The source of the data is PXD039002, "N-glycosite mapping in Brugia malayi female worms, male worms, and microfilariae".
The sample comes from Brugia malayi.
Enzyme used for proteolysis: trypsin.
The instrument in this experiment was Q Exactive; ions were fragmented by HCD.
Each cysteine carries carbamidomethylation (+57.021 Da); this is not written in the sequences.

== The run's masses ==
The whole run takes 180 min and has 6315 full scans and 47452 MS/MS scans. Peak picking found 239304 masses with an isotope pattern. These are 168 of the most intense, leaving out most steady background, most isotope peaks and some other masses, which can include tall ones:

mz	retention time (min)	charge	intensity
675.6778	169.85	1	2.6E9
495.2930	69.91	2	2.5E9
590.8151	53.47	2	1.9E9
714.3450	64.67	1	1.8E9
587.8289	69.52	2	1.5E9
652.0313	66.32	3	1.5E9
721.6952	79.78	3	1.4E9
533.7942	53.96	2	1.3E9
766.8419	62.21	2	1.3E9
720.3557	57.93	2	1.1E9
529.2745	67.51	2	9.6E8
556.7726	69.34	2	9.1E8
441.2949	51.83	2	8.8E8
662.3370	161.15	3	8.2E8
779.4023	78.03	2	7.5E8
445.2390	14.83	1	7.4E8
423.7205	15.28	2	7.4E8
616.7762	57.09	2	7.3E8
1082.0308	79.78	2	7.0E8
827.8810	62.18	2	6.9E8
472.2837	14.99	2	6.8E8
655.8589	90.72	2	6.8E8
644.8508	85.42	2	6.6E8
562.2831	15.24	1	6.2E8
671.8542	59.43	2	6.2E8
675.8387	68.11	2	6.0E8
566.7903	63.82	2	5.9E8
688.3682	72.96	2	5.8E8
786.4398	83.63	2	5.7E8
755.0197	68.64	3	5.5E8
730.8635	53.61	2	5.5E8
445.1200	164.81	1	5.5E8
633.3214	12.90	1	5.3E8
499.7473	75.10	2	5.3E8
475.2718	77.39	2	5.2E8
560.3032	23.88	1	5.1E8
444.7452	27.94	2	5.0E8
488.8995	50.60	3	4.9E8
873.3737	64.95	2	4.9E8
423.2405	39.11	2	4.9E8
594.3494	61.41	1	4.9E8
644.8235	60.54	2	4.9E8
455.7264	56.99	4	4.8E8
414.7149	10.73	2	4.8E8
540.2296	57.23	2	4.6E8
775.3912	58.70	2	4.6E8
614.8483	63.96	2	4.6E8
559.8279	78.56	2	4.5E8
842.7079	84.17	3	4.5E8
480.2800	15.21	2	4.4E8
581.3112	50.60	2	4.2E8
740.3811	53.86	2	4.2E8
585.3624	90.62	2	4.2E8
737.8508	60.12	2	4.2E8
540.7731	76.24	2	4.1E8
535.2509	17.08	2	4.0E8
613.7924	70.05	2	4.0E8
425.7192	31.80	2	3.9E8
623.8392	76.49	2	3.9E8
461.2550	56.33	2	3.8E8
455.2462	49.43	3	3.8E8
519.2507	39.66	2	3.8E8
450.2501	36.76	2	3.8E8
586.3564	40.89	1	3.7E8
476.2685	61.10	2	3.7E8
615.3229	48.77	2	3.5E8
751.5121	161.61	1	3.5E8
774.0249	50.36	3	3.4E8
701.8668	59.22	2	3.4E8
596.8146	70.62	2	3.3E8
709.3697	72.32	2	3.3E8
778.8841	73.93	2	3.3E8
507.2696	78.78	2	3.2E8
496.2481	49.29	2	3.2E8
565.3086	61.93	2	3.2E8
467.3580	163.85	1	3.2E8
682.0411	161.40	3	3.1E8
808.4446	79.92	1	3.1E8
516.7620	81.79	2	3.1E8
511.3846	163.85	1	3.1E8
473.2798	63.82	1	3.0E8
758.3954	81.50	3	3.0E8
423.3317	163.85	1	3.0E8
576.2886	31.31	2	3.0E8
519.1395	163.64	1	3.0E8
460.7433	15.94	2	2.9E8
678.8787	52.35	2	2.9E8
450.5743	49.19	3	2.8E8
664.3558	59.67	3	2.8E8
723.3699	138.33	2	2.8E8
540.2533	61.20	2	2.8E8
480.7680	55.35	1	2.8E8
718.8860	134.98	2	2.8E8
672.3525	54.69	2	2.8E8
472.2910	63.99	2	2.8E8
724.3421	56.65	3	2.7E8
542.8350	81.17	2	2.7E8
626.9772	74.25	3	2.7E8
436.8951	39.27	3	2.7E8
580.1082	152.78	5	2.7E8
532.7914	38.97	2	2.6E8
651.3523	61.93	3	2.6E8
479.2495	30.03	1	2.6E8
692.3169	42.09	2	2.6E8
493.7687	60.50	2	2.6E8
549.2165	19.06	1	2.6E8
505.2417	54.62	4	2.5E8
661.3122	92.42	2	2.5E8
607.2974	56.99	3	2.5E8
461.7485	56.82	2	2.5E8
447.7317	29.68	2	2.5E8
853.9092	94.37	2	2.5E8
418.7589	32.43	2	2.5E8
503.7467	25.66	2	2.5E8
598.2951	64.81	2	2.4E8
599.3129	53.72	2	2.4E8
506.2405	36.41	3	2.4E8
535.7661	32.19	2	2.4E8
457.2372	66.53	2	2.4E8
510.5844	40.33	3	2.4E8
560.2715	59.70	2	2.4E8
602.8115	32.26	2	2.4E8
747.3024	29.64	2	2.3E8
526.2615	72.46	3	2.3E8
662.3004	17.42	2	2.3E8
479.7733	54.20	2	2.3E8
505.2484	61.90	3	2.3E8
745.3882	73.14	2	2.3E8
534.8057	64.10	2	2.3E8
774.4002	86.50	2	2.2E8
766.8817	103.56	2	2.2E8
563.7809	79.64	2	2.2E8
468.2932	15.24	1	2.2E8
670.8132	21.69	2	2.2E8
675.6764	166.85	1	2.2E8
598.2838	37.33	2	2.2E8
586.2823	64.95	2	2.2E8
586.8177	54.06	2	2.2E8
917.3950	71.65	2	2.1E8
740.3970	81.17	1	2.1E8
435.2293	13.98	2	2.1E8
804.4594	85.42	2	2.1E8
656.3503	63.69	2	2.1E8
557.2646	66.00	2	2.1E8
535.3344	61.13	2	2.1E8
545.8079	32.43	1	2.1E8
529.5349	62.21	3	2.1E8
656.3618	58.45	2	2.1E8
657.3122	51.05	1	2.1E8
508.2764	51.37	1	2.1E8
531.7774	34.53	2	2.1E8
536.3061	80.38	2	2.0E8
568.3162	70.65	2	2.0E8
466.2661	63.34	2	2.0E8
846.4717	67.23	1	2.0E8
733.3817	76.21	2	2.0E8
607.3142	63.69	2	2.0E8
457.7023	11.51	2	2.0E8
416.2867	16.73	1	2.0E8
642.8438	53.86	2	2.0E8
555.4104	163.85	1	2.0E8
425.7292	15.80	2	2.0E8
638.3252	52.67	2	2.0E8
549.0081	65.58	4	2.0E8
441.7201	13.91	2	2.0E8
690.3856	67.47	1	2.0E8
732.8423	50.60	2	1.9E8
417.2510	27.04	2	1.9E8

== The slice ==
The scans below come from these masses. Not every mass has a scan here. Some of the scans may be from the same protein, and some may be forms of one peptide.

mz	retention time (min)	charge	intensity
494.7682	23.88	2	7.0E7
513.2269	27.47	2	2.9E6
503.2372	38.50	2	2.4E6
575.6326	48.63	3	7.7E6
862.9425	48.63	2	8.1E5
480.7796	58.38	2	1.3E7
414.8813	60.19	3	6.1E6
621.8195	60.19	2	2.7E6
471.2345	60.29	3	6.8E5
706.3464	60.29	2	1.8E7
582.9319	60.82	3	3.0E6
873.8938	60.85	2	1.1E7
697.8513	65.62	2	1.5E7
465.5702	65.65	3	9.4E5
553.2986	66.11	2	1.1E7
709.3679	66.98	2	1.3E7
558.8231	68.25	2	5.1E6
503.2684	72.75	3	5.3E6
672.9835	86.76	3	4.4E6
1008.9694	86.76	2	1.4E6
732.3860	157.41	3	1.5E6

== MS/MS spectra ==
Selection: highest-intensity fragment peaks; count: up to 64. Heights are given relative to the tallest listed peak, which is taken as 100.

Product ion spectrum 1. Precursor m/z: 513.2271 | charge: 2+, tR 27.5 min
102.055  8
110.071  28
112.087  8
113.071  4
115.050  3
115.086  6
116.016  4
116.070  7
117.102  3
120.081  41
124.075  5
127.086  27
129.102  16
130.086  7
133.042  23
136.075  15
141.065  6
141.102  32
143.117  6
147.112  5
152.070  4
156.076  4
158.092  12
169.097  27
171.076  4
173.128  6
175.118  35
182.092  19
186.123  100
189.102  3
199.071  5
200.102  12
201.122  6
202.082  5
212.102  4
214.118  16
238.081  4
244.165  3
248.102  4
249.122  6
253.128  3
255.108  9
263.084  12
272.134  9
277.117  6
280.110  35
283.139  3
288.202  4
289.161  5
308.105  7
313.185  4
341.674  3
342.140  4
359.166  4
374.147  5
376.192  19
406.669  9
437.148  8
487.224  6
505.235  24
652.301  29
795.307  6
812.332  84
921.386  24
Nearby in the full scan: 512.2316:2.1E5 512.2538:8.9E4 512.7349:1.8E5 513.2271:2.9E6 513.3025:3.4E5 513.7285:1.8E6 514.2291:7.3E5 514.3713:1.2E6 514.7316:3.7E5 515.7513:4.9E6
Assignment: NVCFESNR
Probability correct: 0.99
Source protein: Ubiquitin carboxyl-terminal hydrolase 7 (Bm4659, A0A1P6C2T1)
Fragment matches:
m/z 102.055: imm E
m/z 112.087: imm R-NH3
m/z 120.081: imm F
m/z 133.042: imm C(cam)
m/z 158.092: y1-NH3
m/z 175.118: y1
m/z 186.123: a2
m/z 202.082: SN internal
m/z 214.118: b2
m/z 249.122: FE-CO internal
m/z 272.134: y2-NH3
m/z 277.117: FE internal
m/z 280.110: CF-CO internal
m/z 289.161: y2
m/z 308.105: CF internal
m/z 359.166: y3-NH3
m/z 374.147: b3
m/z 376.192: y3
m/z 406.669: y6++
m/z 437.148: CFE internal
m/z 487.224: y4-H2O
m/z 505.235: y4
m/z 652.301: y5
m/z 795.307: y6-NH3
m/z 812.332: y6

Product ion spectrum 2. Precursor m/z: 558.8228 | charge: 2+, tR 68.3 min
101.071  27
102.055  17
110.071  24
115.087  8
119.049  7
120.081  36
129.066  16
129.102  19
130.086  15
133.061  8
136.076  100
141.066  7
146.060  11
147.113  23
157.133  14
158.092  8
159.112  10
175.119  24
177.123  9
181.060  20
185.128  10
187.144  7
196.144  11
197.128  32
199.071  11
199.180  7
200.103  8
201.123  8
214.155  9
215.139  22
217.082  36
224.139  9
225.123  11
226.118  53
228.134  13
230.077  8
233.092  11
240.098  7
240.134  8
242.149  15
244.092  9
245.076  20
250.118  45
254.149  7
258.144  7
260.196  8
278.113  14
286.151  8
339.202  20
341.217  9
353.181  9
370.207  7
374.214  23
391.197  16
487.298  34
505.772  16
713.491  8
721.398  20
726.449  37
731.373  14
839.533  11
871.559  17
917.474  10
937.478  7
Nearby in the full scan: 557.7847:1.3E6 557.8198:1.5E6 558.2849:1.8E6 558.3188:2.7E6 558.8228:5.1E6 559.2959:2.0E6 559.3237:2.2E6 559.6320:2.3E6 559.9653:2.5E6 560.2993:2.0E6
Assignment: NYLPQILQK
Probability correct: 0.40
Next best: something else (0.60)
Source protein: Ubiquitin carboxyl-terminal hydrolase 7 (Bm4659, A0A1P6C2T1), if the peptide is right
Fragment matches:
m/z 101.071: imm Q
m/z 129.102: y1-H2O
m/z 130.086: y1-NH3
m/z 136.076: imm Y
m/z 147.113: y1
m/z 250.118: a2
m/z 258.144: y2-NH3
m/z 278.113: b2
m/z 339.202: LPQ internal
m/z 391.197: b3
m/z 726.449: y6
m/z 839.533: y7

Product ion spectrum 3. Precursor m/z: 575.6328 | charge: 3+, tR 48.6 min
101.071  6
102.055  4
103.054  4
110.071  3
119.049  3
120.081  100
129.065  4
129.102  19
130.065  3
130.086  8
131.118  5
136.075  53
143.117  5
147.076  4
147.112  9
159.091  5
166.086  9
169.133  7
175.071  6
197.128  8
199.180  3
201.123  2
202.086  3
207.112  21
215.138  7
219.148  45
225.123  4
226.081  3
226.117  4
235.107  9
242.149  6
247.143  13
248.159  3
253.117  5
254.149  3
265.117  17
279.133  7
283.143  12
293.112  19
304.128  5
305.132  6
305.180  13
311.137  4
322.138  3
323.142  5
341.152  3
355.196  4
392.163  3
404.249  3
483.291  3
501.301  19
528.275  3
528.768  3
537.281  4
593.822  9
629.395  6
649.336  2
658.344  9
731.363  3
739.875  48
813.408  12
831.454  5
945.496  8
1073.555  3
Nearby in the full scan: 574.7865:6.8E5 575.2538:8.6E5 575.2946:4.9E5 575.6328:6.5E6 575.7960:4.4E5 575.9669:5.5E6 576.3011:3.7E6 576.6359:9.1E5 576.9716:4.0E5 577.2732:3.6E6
Assignment: VFYELQNSDKPVGTK
Probability correct: 0.99
Source protein: Ubiquitin carboxyl-terminal hydrolase 7 (Bm4659, A0A1P6C2T1)
Fragment matches:
m/z 101.071: imm Q
m/z 102.055: imm E
m/z 120.081: imm F
m/z 129.102: y1-H2O
m/z 130.086: y1-NH3
m/z 136.075: imm Y
m/z 147.112: y1
m/z 169.133: PV-CO internal
m/z 197.128: PV internal
m/z 219.148: a2
m/z 242.149: y5-H2O++
m/z 247.143: b2
m/z 248.159: y2
m/z 254.149: PVG internal
m/z 265.117: YE-CO internal
m/z 283.143: FY-CO internal
m/z 293.112: YE internal
m/z 305.180: y3
m/z 311.137: FY internal
m/z 355.196: PVGT internal
m/z 404.249: y4
m/z 483.291: y5-H2O
m/z 501.301: y5
m/z 528.275: y10-H2O++
m/z 528.768: y10-NH3++
m/z 537.281: y10++
m/z 593.822: y11++
m/z 629.395: y6
m/z 649.336: y12-H2O++
m/z 658.344: y12++
m/z 731.363: y13-NH3++
m/z 739.875: y13++
m/z 813.408: y14++
m/z 831.454: y8
m/z 945.496: y9
m/z 1073.555: y10

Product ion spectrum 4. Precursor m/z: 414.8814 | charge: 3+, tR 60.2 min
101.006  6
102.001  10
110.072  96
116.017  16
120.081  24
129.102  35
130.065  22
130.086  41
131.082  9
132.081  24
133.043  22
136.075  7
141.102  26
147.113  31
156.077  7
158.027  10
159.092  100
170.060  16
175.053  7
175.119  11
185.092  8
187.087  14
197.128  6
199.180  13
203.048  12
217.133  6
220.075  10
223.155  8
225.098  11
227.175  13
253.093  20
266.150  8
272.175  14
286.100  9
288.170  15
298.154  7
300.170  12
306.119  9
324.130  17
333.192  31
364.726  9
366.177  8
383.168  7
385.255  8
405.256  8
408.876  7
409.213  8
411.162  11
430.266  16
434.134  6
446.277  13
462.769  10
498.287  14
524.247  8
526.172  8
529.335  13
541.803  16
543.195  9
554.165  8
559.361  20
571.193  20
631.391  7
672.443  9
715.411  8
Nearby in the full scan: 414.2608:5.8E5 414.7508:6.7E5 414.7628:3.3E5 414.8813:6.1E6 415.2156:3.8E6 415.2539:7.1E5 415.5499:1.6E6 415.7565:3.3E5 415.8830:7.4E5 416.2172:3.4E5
Assignment: CSADHILLWK
Probability correct: 0.99
Source protein: Ubiquitin carboxyl-terminal hydrolase 7 (Bm4659, A0A1P6C2T1)
Fragment matches:
m/z 110.072: imm H
m/z 129.102: y1-H2O
m/z 130.086: y1-NH3
m/z 133.043: a1
m/z 147.113: y1
m/z 159.092: imm W
m/z 199.180: IL-CO internal
m/z 220.075: a2
m/z 225.098: DH-CO internal
m/z 227.175: IL internal
m/z 253.093: DH internal
m/z 272.175: LW-CO internal
m/z 286.100: b5++
m/z 300.170: LW internal
m/z 324.130: ADH internal
m/z 333.192: y2
m/z 366.177: DHI internal
m/z 405.256: y6++
m/z 408.876: precursor-H2O+++
m/z 409.213: precursor-H2O+++ isotope
m/z 411.162: SADH internal
m/z 434.134: b4
m/z 446.277: y3
m/z 462.769: y7++
m/z 498.287: y8++
m/z 541.803: y9++
m/z 543.195: a5
m/z 559.361: y4
m/z 571.193: b5
m/z 672.443: y5

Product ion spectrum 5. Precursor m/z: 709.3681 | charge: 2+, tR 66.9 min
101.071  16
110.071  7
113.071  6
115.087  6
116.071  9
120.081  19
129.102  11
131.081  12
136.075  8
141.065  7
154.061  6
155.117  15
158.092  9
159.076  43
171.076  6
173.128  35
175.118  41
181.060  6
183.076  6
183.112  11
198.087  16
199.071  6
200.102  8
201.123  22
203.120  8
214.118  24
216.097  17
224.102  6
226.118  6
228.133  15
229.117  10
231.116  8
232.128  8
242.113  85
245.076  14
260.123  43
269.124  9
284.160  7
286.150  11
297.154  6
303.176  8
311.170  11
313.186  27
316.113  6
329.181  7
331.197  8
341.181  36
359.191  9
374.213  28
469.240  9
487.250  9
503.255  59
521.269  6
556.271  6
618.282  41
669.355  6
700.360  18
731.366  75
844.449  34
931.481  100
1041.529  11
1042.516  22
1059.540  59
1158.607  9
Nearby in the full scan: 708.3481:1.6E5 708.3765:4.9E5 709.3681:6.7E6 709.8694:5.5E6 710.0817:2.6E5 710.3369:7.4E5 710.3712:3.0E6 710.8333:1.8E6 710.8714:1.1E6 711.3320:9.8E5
Assignment: TGTVQSILDEAQR
Probability correct: 0.99
Source protein: Ubiquitin carboxyl-terminal hydrolase 7 (Bm4659, A0A1P6C2T1)
Fragment matches:
m/z 101.071: imm Q
m/z 131.081: a2
m/z 141.065: b2-H2O
m/z 158.092: y1-NH3
m/z 159.076: b2
m/z 173.128: TV-CO internal
m/z 175.118: y1
m/z 183.112: TV-H2O internal
m/z 198.087: QS-H2O internal
m/z 200.102: AQ internal
m/z 201.123: TV internal
m/z 216.097: QS internal
m/z 228.133: VQ internal
m/z 229.117: LD internal
m/z 232.128: a3
m/z 242.113: b3-H2O
m/z 245.076: DE internal
m/z 260.123: b3
m/z 286.150: y2-NH3
m/z 303.176: y2
m/z 311.170: TVQ-H2O internal
m/z 316.113: DEA internal
m/z 329.181: TVQ internal
m/z 331.197: a4
m/z 341.181: b4-H2O
m/z 359.191: b4
m/z 374.213: y3
m/z 469.240: b5-H2O
m/z 487.250: b5
m/z 503.255: y4
m/z 521.269: y9-H2O++
m/z 556.271: b6-H2O
m/z 618.282: y5
m/z 669.355: b7-H2O
m/z 700.360: precursor-H2O++
m/z 731.366: y6
m/z 844.449: y7
m/z 931.481: y8
m/z 1041.529: y9-H2O
m/z 1042.516: y9-NH3
m/z 1059.540: y9
m/z 1158.607: y10

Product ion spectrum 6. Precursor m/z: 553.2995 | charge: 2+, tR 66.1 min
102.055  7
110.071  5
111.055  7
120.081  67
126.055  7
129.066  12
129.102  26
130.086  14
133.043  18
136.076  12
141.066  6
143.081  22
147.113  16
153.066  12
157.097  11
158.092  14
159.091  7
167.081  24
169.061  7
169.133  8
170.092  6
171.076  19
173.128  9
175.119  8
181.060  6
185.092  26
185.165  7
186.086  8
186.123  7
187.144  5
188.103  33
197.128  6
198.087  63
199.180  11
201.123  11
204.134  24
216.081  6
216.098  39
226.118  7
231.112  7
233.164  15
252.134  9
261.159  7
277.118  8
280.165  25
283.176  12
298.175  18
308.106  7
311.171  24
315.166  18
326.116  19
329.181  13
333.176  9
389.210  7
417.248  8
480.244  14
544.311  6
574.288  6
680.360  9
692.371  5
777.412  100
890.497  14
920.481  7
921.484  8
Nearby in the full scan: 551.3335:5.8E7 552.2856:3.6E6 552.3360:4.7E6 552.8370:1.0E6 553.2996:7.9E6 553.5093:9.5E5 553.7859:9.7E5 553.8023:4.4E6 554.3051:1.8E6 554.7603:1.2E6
Assignment: NTIPSLFEGK
Probability correct: 0.99
Source protein: Ubiquitin carboxyl-terminal hydrolase 7 (Bm4659, A0A1P6C2T1)
Fragment matches:
m/z 102.055: imm E
m/z 120.081: imm F
m/z 129.102: y1-H2O
m/z 130.086: y1-NH3
m/z 147.113: y1
m/z 157.097: PS-CO internal
m/z 167.081: PS-H2O internal
m/z 173.128: SL-CO internal
m/z 185.092: PS internal
m/z 186.123: y2-H2O
m/z 188.103: a2
m/z 198.087: b2-H2O
m/z 201.123: SL internal
m/z 204.134: y2
m/z 216.098: b2
m/z 233.164: LF-CO internal
m/z 261.159: LF internal
m/z 277.118: FE internal
m/z 280.165: IPS-H2O internal
m/z 298.175: IPS internal
m/z 311.171: b3-H2O
m/z 315.166: y3-H2O
m/z 329.181: b3
m/z 333.176: y3
m/z 389.210: y7++
m/z 480.244: y4
m/z 574.288: PSLFE internal
m/z 680.360: y6
m/z 777.412: y7
m/z 890.497: y8

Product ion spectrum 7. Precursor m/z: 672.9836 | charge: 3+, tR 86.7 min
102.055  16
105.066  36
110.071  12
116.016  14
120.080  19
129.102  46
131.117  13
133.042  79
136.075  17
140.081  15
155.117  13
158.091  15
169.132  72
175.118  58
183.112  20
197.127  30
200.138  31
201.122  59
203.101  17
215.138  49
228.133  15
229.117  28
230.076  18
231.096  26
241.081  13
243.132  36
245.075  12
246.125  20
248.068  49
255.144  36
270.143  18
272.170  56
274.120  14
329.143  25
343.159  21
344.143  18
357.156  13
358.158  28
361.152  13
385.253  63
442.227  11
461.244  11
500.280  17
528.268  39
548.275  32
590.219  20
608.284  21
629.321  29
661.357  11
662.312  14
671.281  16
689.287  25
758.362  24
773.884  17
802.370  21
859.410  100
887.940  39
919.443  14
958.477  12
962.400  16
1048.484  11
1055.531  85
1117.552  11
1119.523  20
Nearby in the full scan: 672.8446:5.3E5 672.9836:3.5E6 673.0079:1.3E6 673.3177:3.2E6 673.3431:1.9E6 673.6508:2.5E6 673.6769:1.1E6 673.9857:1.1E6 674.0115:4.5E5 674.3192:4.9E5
Assignment: SCINDVLCPVTEEDIPR
Probability correct: 0.99
Source protein: Ubiquitin carboxyl-terminal hydrolase 7 (Bm4659, A0A1P6C2T1)
Fragment matches:
m/z 102.055: imm E
m/z 133.042: imm C(cam)
m/z 158.091: y1-NH3
m/z 169.132: PV-CO internal
m/z 175.118: y1
m/z 183.112: VT-H2O internal
m/z 197.127: PV internal
m/z 200.138: IN-CO internal
m/z 201.122: VT internal
m/z 203.101: TE-CO internal
m/z 228.133: IN internal
m/z 229.117: DI internal
m/z 230.076: ND internal
m/z 231.096: TE internal
m/z 245.075: ED internal
m/z 246.125: CI-CO internal
m/z 248.068: b2
m/z 255.144: y2-NH3
m/z 272.170: y2
m/z 274.120: CI internal
m/z 329.143: NDV internal
m/z 343.159: IND internal
m/z 357.156: CPV internal
m/z 361.152: b3
m/z 385.253: y3
m/z 442.227: INDV internal
m/z 500.280: y4
m/z 528.268: y9++
m/z 590.219: b5
m/z 608.284: y10++
m/z 629.321: y5
m/z 671.281: b6-H2O
m/z 689.287: b6
m/z 758.362: y6
m/z 802.370: b7
m/z 859.410: y7
m/z 958.477: y8
m/z 962.400: b8
m/z 1055.531: y9
Looks chimeric with: LEDIDLAKAEEELSSAQR/3 at m/z 673.01, with b2 243.132, b3 358.158, y4 461.244, y5 548.275, y6 661.357, y8 919.443, y9 1048.484, y10 1119.523

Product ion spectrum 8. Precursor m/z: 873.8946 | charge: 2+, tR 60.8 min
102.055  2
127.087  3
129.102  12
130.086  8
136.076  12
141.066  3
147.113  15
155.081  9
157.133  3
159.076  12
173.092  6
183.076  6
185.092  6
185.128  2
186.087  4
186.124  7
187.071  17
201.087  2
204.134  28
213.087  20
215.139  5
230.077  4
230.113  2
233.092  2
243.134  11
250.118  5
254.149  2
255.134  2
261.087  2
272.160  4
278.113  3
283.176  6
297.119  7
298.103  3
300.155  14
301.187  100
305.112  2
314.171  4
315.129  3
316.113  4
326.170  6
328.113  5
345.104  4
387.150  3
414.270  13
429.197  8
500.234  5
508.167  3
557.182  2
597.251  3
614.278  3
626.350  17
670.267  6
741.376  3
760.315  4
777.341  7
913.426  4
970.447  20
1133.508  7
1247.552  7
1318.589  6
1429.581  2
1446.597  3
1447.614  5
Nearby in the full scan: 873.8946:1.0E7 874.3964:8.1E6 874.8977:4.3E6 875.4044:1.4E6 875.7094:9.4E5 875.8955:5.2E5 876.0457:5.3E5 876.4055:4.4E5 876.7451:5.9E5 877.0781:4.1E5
Assignment: DAIEANYGGDDPDLPGK
Probability correct: 0.99
Source protein: Ubiquitin carboxyl-terminal hydrolase 7 (Bm4659, A0A1P6C2T1)
Fragment matches:
m/z 102.055: imm E
m/z 127.087: PG-CO internal
m/z 129.102: y1-H2O
m/z 130.086: y1-NH3
m/z 136.076: imm Y
m/z 147.113: y1
m/z 155.081: PG internal
m/z 157.133: AI-CO internal
m/z 159.076: a2
m/z 173.092: EA-CO internal
m/z 183.076: EA-H2O internal
m/z 185.092: DP-CO internal
m/z 185.128: AI internal
m/z 186.087: AN internal
m/z 186.124: y2-H2O
m/z 187.071: b2
m/z 201.087: EA internal
m/z 204.134: y2
m/z 213.087: DP internal
m/z 215.139: IE-CO internal
m/z 230.077: GGD internal
m/z 243.134: IE internal
m/z 250.118: NY-CO internal
m/z 272.160: a3
m/z 278.113: NY internal
m/z 283.176: y3-H2O
m/z 297.119: EAN-H2O internal
m/z 300.155: b3
m/z 301.187: y3
m/z 314.171: AIE internal
m/z 315.129: EAN internal
m/z 326.170: PDL internal
m/z 328.113: DDP internal
m/z 345.104: GGDD internal
m/z 414.270: y4
m/z 429.197: b4
m/z 500.234: b5
m/z 597.251: b6-NH3
m/z 614.278: b6
m/z 626.350: y6
m/z 741.376: y7
m/z 760.315: b7-NH3
m/z 777.341: b7
m/z 913.426: y9
m/z 970.447: y10
m/z 1133.508: y11
m/z 1247.552: y12
m/z 1318.589: y13
m/z 1429.581: b14-NH3
m/z 1446.597: b14

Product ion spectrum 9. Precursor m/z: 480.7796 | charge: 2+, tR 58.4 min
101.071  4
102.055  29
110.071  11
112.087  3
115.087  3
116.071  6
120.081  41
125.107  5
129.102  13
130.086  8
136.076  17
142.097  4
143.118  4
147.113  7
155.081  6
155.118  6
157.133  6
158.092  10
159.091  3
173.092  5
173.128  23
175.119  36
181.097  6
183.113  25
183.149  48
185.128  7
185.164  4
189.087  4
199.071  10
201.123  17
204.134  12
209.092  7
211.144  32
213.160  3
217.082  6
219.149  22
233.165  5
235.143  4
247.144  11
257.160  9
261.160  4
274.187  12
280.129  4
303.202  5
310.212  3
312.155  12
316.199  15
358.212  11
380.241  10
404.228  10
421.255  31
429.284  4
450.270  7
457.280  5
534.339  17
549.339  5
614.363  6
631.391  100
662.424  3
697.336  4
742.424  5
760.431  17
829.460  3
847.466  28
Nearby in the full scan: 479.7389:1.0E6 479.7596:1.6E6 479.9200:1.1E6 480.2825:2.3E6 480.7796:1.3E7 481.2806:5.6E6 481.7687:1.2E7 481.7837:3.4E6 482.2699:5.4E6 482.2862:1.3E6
Assignment: LSEPIFVR
Probability correct: 0.99
Source protein: Ubiquitin carboxyl-terminal hydrolase 7 (Bm4659, A0A1P6C2T1)
Fragment matches:
m/z 102.055: imm E
m/z 112.087: imm R-NH3
m/z 120.081: imm F
m/z 158.092: y1-NH3
m/z 173.128: a2
m/z 175.119: y1
m/z 183.113: b2-H2O
m/z 183.149: PI-CO internal
m/z 189.087: SE-CO internal
m/z 199.071: SE-H2O internal
m/z 201.123: b2
m/z 211.144: PI internal
m/z 217.082: SE internal
m/z 219.149: FV-CO internal
m/z 233.165: IF-CO internal
m/z 247.144: FV internal
m/z 257.160: y2-NH3
m/z 261.160: IF internal
m/z 274.187: y2
m/z 312.155: b3-H2O
m/z 316.199: y5++
m/z 358.212: PIF internal
m/z 404.228: y3-NH3
m/z 421.255: y3
m/z 457.280: PIFV internal
m/z 534.339: y4
m/z 614.363: y5-NH3
m/z 631.391: y5
m/z 742.424: y6-H2O
m/z 760.431: y6
m/z 829.460: y7-H2O
m/z 847.466: y7

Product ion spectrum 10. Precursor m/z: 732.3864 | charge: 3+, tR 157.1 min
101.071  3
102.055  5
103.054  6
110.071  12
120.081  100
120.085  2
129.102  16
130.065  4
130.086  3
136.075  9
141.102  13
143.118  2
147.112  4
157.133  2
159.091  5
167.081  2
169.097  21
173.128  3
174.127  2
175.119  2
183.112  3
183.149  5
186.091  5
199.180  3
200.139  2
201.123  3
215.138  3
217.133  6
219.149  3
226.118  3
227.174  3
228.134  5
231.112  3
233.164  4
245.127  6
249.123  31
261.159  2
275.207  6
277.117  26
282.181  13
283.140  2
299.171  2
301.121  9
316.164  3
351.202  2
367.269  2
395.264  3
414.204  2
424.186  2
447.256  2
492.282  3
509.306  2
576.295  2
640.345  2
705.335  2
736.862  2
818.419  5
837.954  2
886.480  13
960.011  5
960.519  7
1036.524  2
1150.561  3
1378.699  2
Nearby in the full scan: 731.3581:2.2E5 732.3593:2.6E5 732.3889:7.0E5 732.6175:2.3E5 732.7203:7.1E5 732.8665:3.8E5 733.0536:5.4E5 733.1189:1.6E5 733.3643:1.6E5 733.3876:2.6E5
Assignment: FEFPALLNLNAFIEEGDKK
Probability correct: 0.99
Source protein: Ubiquitin carboxyl-terminal hydrolase 7 (Bm4659, A0A1P6C2T1)
Fragment matches:
m/z 102.055: imm E
m/z 120.081: imm F
m/z 129.102: y1-H2O
m/z 130.086: y1-NH3
m/z 141.102: PA-CO internal
m/z 147.112: y1
m/z 169.097: PA internal
m/z 199.180: LL-CO internal
m/z 200.139: LN-CO internal
m/z 217.133: FP-CO internal
m/z 227.174: LL internal
m/z 228.134: LN internal
m/z 233.164: FI-CO internal
m/z 245.127: FP internal
m/z 249.123: a2
m/z 261.159: FI internal
m/z 275.207: y2
m/z 277.117: b2
m/z 282.181: PAL internal
m/z 299.171: LNA internal
m/z 316.164: FPA internal
m/z 395.264: PALL internal
m/z 424.186: b3
m/z 447.256: y4
m/z 509.306: PALLN internal
m/z 576.295: y5
m/z 640.345: y17+++
m/z 705.335: y6
m/z 818.419: y7
m/z 837.954: y15++
m/z 886.480: y16++
m/z 960.011: y17++
m/z 960.519: y17++ isotope
m/z 1036.524: y9
m/z 1150.561: y10

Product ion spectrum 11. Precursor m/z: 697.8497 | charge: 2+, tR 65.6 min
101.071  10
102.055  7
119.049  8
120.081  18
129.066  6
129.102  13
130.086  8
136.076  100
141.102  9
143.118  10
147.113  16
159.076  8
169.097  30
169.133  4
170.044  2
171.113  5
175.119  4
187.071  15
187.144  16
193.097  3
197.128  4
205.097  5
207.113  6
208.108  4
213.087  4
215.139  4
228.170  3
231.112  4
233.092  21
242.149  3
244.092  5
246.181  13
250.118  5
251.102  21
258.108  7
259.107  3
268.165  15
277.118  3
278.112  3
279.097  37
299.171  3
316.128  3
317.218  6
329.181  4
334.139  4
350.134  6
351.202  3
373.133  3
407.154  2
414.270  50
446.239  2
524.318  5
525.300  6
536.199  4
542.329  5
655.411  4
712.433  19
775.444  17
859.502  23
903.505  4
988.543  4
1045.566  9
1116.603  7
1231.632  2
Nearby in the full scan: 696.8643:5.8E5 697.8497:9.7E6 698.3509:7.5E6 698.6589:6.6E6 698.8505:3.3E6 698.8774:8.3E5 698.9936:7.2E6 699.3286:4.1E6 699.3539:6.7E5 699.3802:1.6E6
Assignment: YDAGEFGLQPAVK
Probability correct: 0.99
Source protein: Ubiquitin carboxyl-terminal hydrolase 7 (Bm4659, A0A1P6C2T1)
Fragment matches:
m/z 101.071: imm Q
m/z 102.055: imm E
m/z 120.081: imm F
m/z 129.066: AG internal
m/z 129.102: y1-H2O
m/z 130.086: y1-NH3
m/z 136.076: imm Y
m/z 141.102: PA-CO internal
m/z 143.118: GL-CO internal
m/z 147.113: y1
m/z 159.076: DA-CO internal
m/z 169.097: PA internal
m/z 171.113: GL internal
m/z 187.071: DA internal
m/z 205.097: FG internal
m/z 228.170: y2-H2O
m/z 242.149: LQ internal
m/z 244.092: DAG internal
m/z 246.181: y2
m/z 251.102: a2
m/z 258.108: AGE internal
m/z 259.107: EF-H2O internal
m/z 268.165: PAV internal
m/z 277.118: EF internal
m/z 279.097: b2
m/z 299.171: GLQ internal
m/z 316.128: GEF-H2O internal
m/z 317.218: y3
m/z 334.139: GEF internal
m/z 350.134: b3
m/z 373.133: DAGE internal
m/z 407.154: b4
m/z 414.270: y4
m/z 446.239: FGLQ internal
m/z 525.300: y5-NH3
m/z 536.199: b5
m/z 542.329: y5
m/z 655.411: y6
m/z 712.433: y7
m/z 859.502: y8
m/z 988.543: y9
m/z 1045.566: y10
m/z 1116.603: y11
m/z 1231.632: y12

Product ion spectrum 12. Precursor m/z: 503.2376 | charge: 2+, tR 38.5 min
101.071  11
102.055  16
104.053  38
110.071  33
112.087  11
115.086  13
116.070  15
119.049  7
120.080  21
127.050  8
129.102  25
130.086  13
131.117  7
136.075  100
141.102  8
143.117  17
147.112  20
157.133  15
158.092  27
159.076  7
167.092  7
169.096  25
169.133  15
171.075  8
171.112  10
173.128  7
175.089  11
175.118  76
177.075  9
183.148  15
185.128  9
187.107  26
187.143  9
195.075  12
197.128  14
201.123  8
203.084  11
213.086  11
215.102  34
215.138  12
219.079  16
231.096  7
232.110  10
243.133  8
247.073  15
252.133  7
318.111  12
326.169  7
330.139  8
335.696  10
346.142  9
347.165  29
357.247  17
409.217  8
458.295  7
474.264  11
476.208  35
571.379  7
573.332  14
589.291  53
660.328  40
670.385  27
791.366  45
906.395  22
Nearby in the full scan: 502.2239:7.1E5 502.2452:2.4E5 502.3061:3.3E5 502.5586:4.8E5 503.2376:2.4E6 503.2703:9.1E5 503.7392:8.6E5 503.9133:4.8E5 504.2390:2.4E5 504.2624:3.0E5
Assignment: VDMALEGDR
Probability correct: 0.99
Source protein: Ubiquitin carboxyl-terminal hydrolase 7 (Bm4659, A0A1P6C2T1)
Fragment matches:
m/z 102.055: imm E
m/z 104.053: imm M
m/z 112.087: imm R-NH3
m/z 158.092: y1-NH3
m/z 175.118: y1
m/z 187.107: a2
m/z 215.102: b2
m/z 318.111: DMA internal
m/z 330.139: y3-NH3
m/z 346.142: b3
m/z 347.165: y3
m/z 476.208: y4
m/z 589.291: y5
m/z 660.328: y6
m/z 791.366: y7
m/z 906.395: y8

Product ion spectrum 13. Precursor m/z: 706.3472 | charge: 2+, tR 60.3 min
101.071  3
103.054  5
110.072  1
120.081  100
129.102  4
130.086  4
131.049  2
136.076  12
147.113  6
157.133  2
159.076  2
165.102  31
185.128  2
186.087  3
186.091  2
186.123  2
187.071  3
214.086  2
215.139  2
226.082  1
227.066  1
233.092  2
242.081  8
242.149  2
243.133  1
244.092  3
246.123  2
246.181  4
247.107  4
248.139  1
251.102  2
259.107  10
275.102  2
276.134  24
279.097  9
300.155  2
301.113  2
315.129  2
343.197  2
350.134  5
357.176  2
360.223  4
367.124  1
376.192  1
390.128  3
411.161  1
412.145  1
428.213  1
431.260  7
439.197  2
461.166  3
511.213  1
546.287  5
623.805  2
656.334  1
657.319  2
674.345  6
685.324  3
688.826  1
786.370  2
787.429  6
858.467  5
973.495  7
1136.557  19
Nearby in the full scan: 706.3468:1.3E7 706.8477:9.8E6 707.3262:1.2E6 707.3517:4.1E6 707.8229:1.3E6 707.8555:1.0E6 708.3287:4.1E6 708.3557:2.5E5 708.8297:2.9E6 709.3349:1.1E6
Assignment: FQYDALQDANVK
Probability correct: 0.99
Source protein: Ubiquitin carboxyl-terminal hydrolase 7 (Bm4659, A0A1P6C2T1)
Fragment matches:
m/z 101.071: imm Q
m/z 120.081: imm F
m/z 129.102: y1-H2O
m/z 130.086: y1-NH3
m/z 136.076: imm Y
m/z 147.113: y1
m/z 157.133: AL-CO internal
m/z 159.076: DA-CO internal
m/z 185.128: AL internal
m/z 186.087: AN internal
m/z 187.071: DA internal
m/z 242.149: LQ internal
m/z 244.092: QD internal
m/z 246.181: y2
m/z 248.139: a2
m/z 251.102: YD-CO internal
m/z 259.107: b2-NH3
m/z 276.134: b2
m/z 279.097: YD internal
m/z 300.155: DAL internal
m/z 301.113: DAN internal
m/z 315.129: QDA internal
m/z 343.197: y3-NH3
m/z 350.134: YDA internal
m/z 357.176: LQD internal
m/z 360.223: y3
m/z 428.213: DALQ internal
m/z 431.260: y4
m/z 439.197: b3
m/z 546.287: y5
m/z 623.805: y11-H2O++
m/z 656.334: y6-H2O
m/z 657.319: y6-NH3
m/z 674.345: y6
m/z 787.429: y7
m/z 858.467: y8
m/z 973.495: y9
m/z 1136.557: y10

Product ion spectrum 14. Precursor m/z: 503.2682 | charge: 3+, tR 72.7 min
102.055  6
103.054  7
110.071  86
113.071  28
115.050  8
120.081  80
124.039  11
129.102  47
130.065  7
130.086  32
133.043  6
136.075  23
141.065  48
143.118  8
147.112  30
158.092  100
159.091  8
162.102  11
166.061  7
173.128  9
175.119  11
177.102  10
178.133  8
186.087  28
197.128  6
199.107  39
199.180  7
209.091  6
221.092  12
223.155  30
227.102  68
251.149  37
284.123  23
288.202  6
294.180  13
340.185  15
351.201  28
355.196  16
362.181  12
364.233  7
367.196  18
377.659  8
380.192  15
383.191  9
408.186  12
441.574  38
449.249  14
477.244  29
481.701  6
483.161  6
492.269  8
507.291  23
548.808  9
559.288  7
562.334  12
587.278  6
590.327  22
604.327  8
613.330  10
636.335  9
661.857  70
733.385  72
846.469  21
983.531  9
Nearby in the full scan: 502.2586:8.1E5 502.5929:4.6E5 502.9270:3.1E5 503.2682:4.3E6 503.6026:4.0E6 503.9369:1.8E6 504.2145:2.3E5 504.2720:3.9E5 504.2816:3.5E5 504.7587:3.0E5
Assignment: NAPELHLPEGVGFK
Probability correct: 0.99
Source protein: peptidylglycine monooxygenase (bma-pghm-1, A0A0H5S973)
Fragment matches:
m/z 102.055: imm E
m/z 110.071: imm H
m/z 120.081: imm F
m/z 129.102: y1-H2O
m/z 130.086: y1-NH3
m/z 147.112: y1
m/z 158.092: a2
m/z 186.087: b2
m/z 199.107: PE-CO internal
m/z 209.091: PE-H2O internal
m/z 223.155: LH-CO internal
m/z 227.102: PE internal
m/z 251.149: LH internal
m/z 284.123: PEG internal
m/z 294.180: y2
m/z 340.185: PEL internal
m/z 351.201: y3
m/z 362.181: ELH-H2O internal
m/z 364.233: LHL internal
m/z 367.196: y7++
m/z 380.192: ELH internal
m/z 383.191: PEGV internal
m/z 441.574: y12+++
m/z 477.244: PELH internal
m/z 492.269: y9++
m/z 507.291: y5
m/z 548.808: y10++
m/z 587.278: PEGVGF internal
m/z 590.327: PELHL internal
m/z 604.327: y11-H2O++
m/z 613.330: y11++
m/z 636.335: y6
m/z 661.857: y12++
m/z 733.385: y7
m/z 846.469: y8
m/z 983.531: y9

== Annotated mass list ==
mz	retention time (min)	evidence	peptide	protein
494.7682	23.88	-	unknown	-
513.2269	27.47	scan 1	NVCFESNR	Ubiquitin carboxyl-terminal hydrolase 7 (A0A1P6C2T1)
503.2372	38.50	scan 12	VDMALEGDR	Ubiquitin carboxyl-terminal hydrolase 7 (A0A1P6C2T1)
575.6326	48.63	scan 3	VFYELQNSDKPVGTK	Ubiquitin carboxyl-terminal hydrolase 7 (A0A1P6C2T1)
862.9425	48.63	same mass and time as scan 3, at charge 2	VFYELQNSDKPVGTK	Ubiquitin carboxyl-terminal hydrolase 7 (A0A1P6C2T1)
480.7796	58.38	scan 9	LSEPIFVR	Ubiquitin carboxyl-terminal hydrolase 7 (A0A1P6C2T1)
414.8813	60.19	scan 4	CSADHILLWK	Ubiquitin carboxyl-terminal hydrolase 7 (A0A1P6C2T1)
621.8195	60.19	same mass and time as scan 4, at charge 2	CSADHILLWK	Ubiquitin carboxyl-terminal hydrolase 7 (A0A1P6C2T1)
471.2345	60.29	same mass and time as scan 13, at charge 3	FQYDALQDANVK	Ubiquitin carboxyl-terminal hydrolase 7 (A0A1P6C2T1)
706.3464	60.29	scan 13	FQYDALQDANVK	Ubiquitin carboxyl-terminal hydrolase 7 (A0A1P6C2T1)
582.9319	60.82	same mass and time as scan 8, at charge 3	DAIEANYGGDDPDLPGK	Ubiquitin carboxyl-terminal hydrolase 7 (A0A1P6C2T1)
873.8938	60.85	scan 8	DAIEANYGGDDPDLPGK	Ubiquitin carboxyl-terminal hydrolase 7 (A0A1P6C2T1)
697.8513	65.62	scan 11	YDAGEFGLQPAVK	Ubiquitin carboxyl-terminal hydrolase 7 (A0A1P6C2T1)
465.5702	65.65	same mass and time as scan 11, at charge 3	YDAGEFGLQPAVK	Ubiquitin carboxyl-terminal hydrolase 7 (A0A1P6C2T1)
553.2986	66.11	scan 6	NTIPSLFEGK	Ubiquitin carboxyl-terminal hydrolase 7 (A0A1P6C2T1)
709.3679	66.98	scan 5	TGTVQSILDEAQR	Ubiquitin carboxyl-terminal hydrolase 7 (A0A1P6C2T1)
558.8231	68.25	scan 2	NYLPQILQK (only a guess)	Ubiquitin carboxyl-terminal hydrolase 7 (A0A1P6C2T1), if the peptide is right
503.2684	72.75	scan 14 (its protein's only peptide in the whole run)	NAPELHLPEGVGFK	bma-pghm-1 (rests on one peptide)
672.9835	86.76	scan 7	SCINDVLCPVTEEDIPR	Ubiquitin carboxyl-terminal hydrolase 7 (A0A1P6C2T1)
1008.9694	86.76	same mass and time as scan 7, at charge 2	SCINDVLCPVTEEDIPR	Ubiquitin carboxyl-terminal hydrolase 7 (A0A1P6C2T1)
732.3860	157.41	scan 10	FEFPALLNLNAFIEEGDKK	Ubiquitin carboxyl-terminal hydrolase 7 (A0A1P6C2T1)

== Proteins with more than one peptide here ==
- Scans 1, 3, 4, 5, 6, 7, 8, 9, 10, 11, 12 and 13: 12 peptides of Ubiquitin carboxyl-terminal hydrolase 7 (Bm4659, A0A1P6C2T1). These scans cover residues 109-116, 291-305, 346-355, 364-371, 407-419, 437-448, 453-471, 522-538, 552-568, 692-700, 879-888 and 972-984 of its 1172 residues. Scan 2 may belong here too.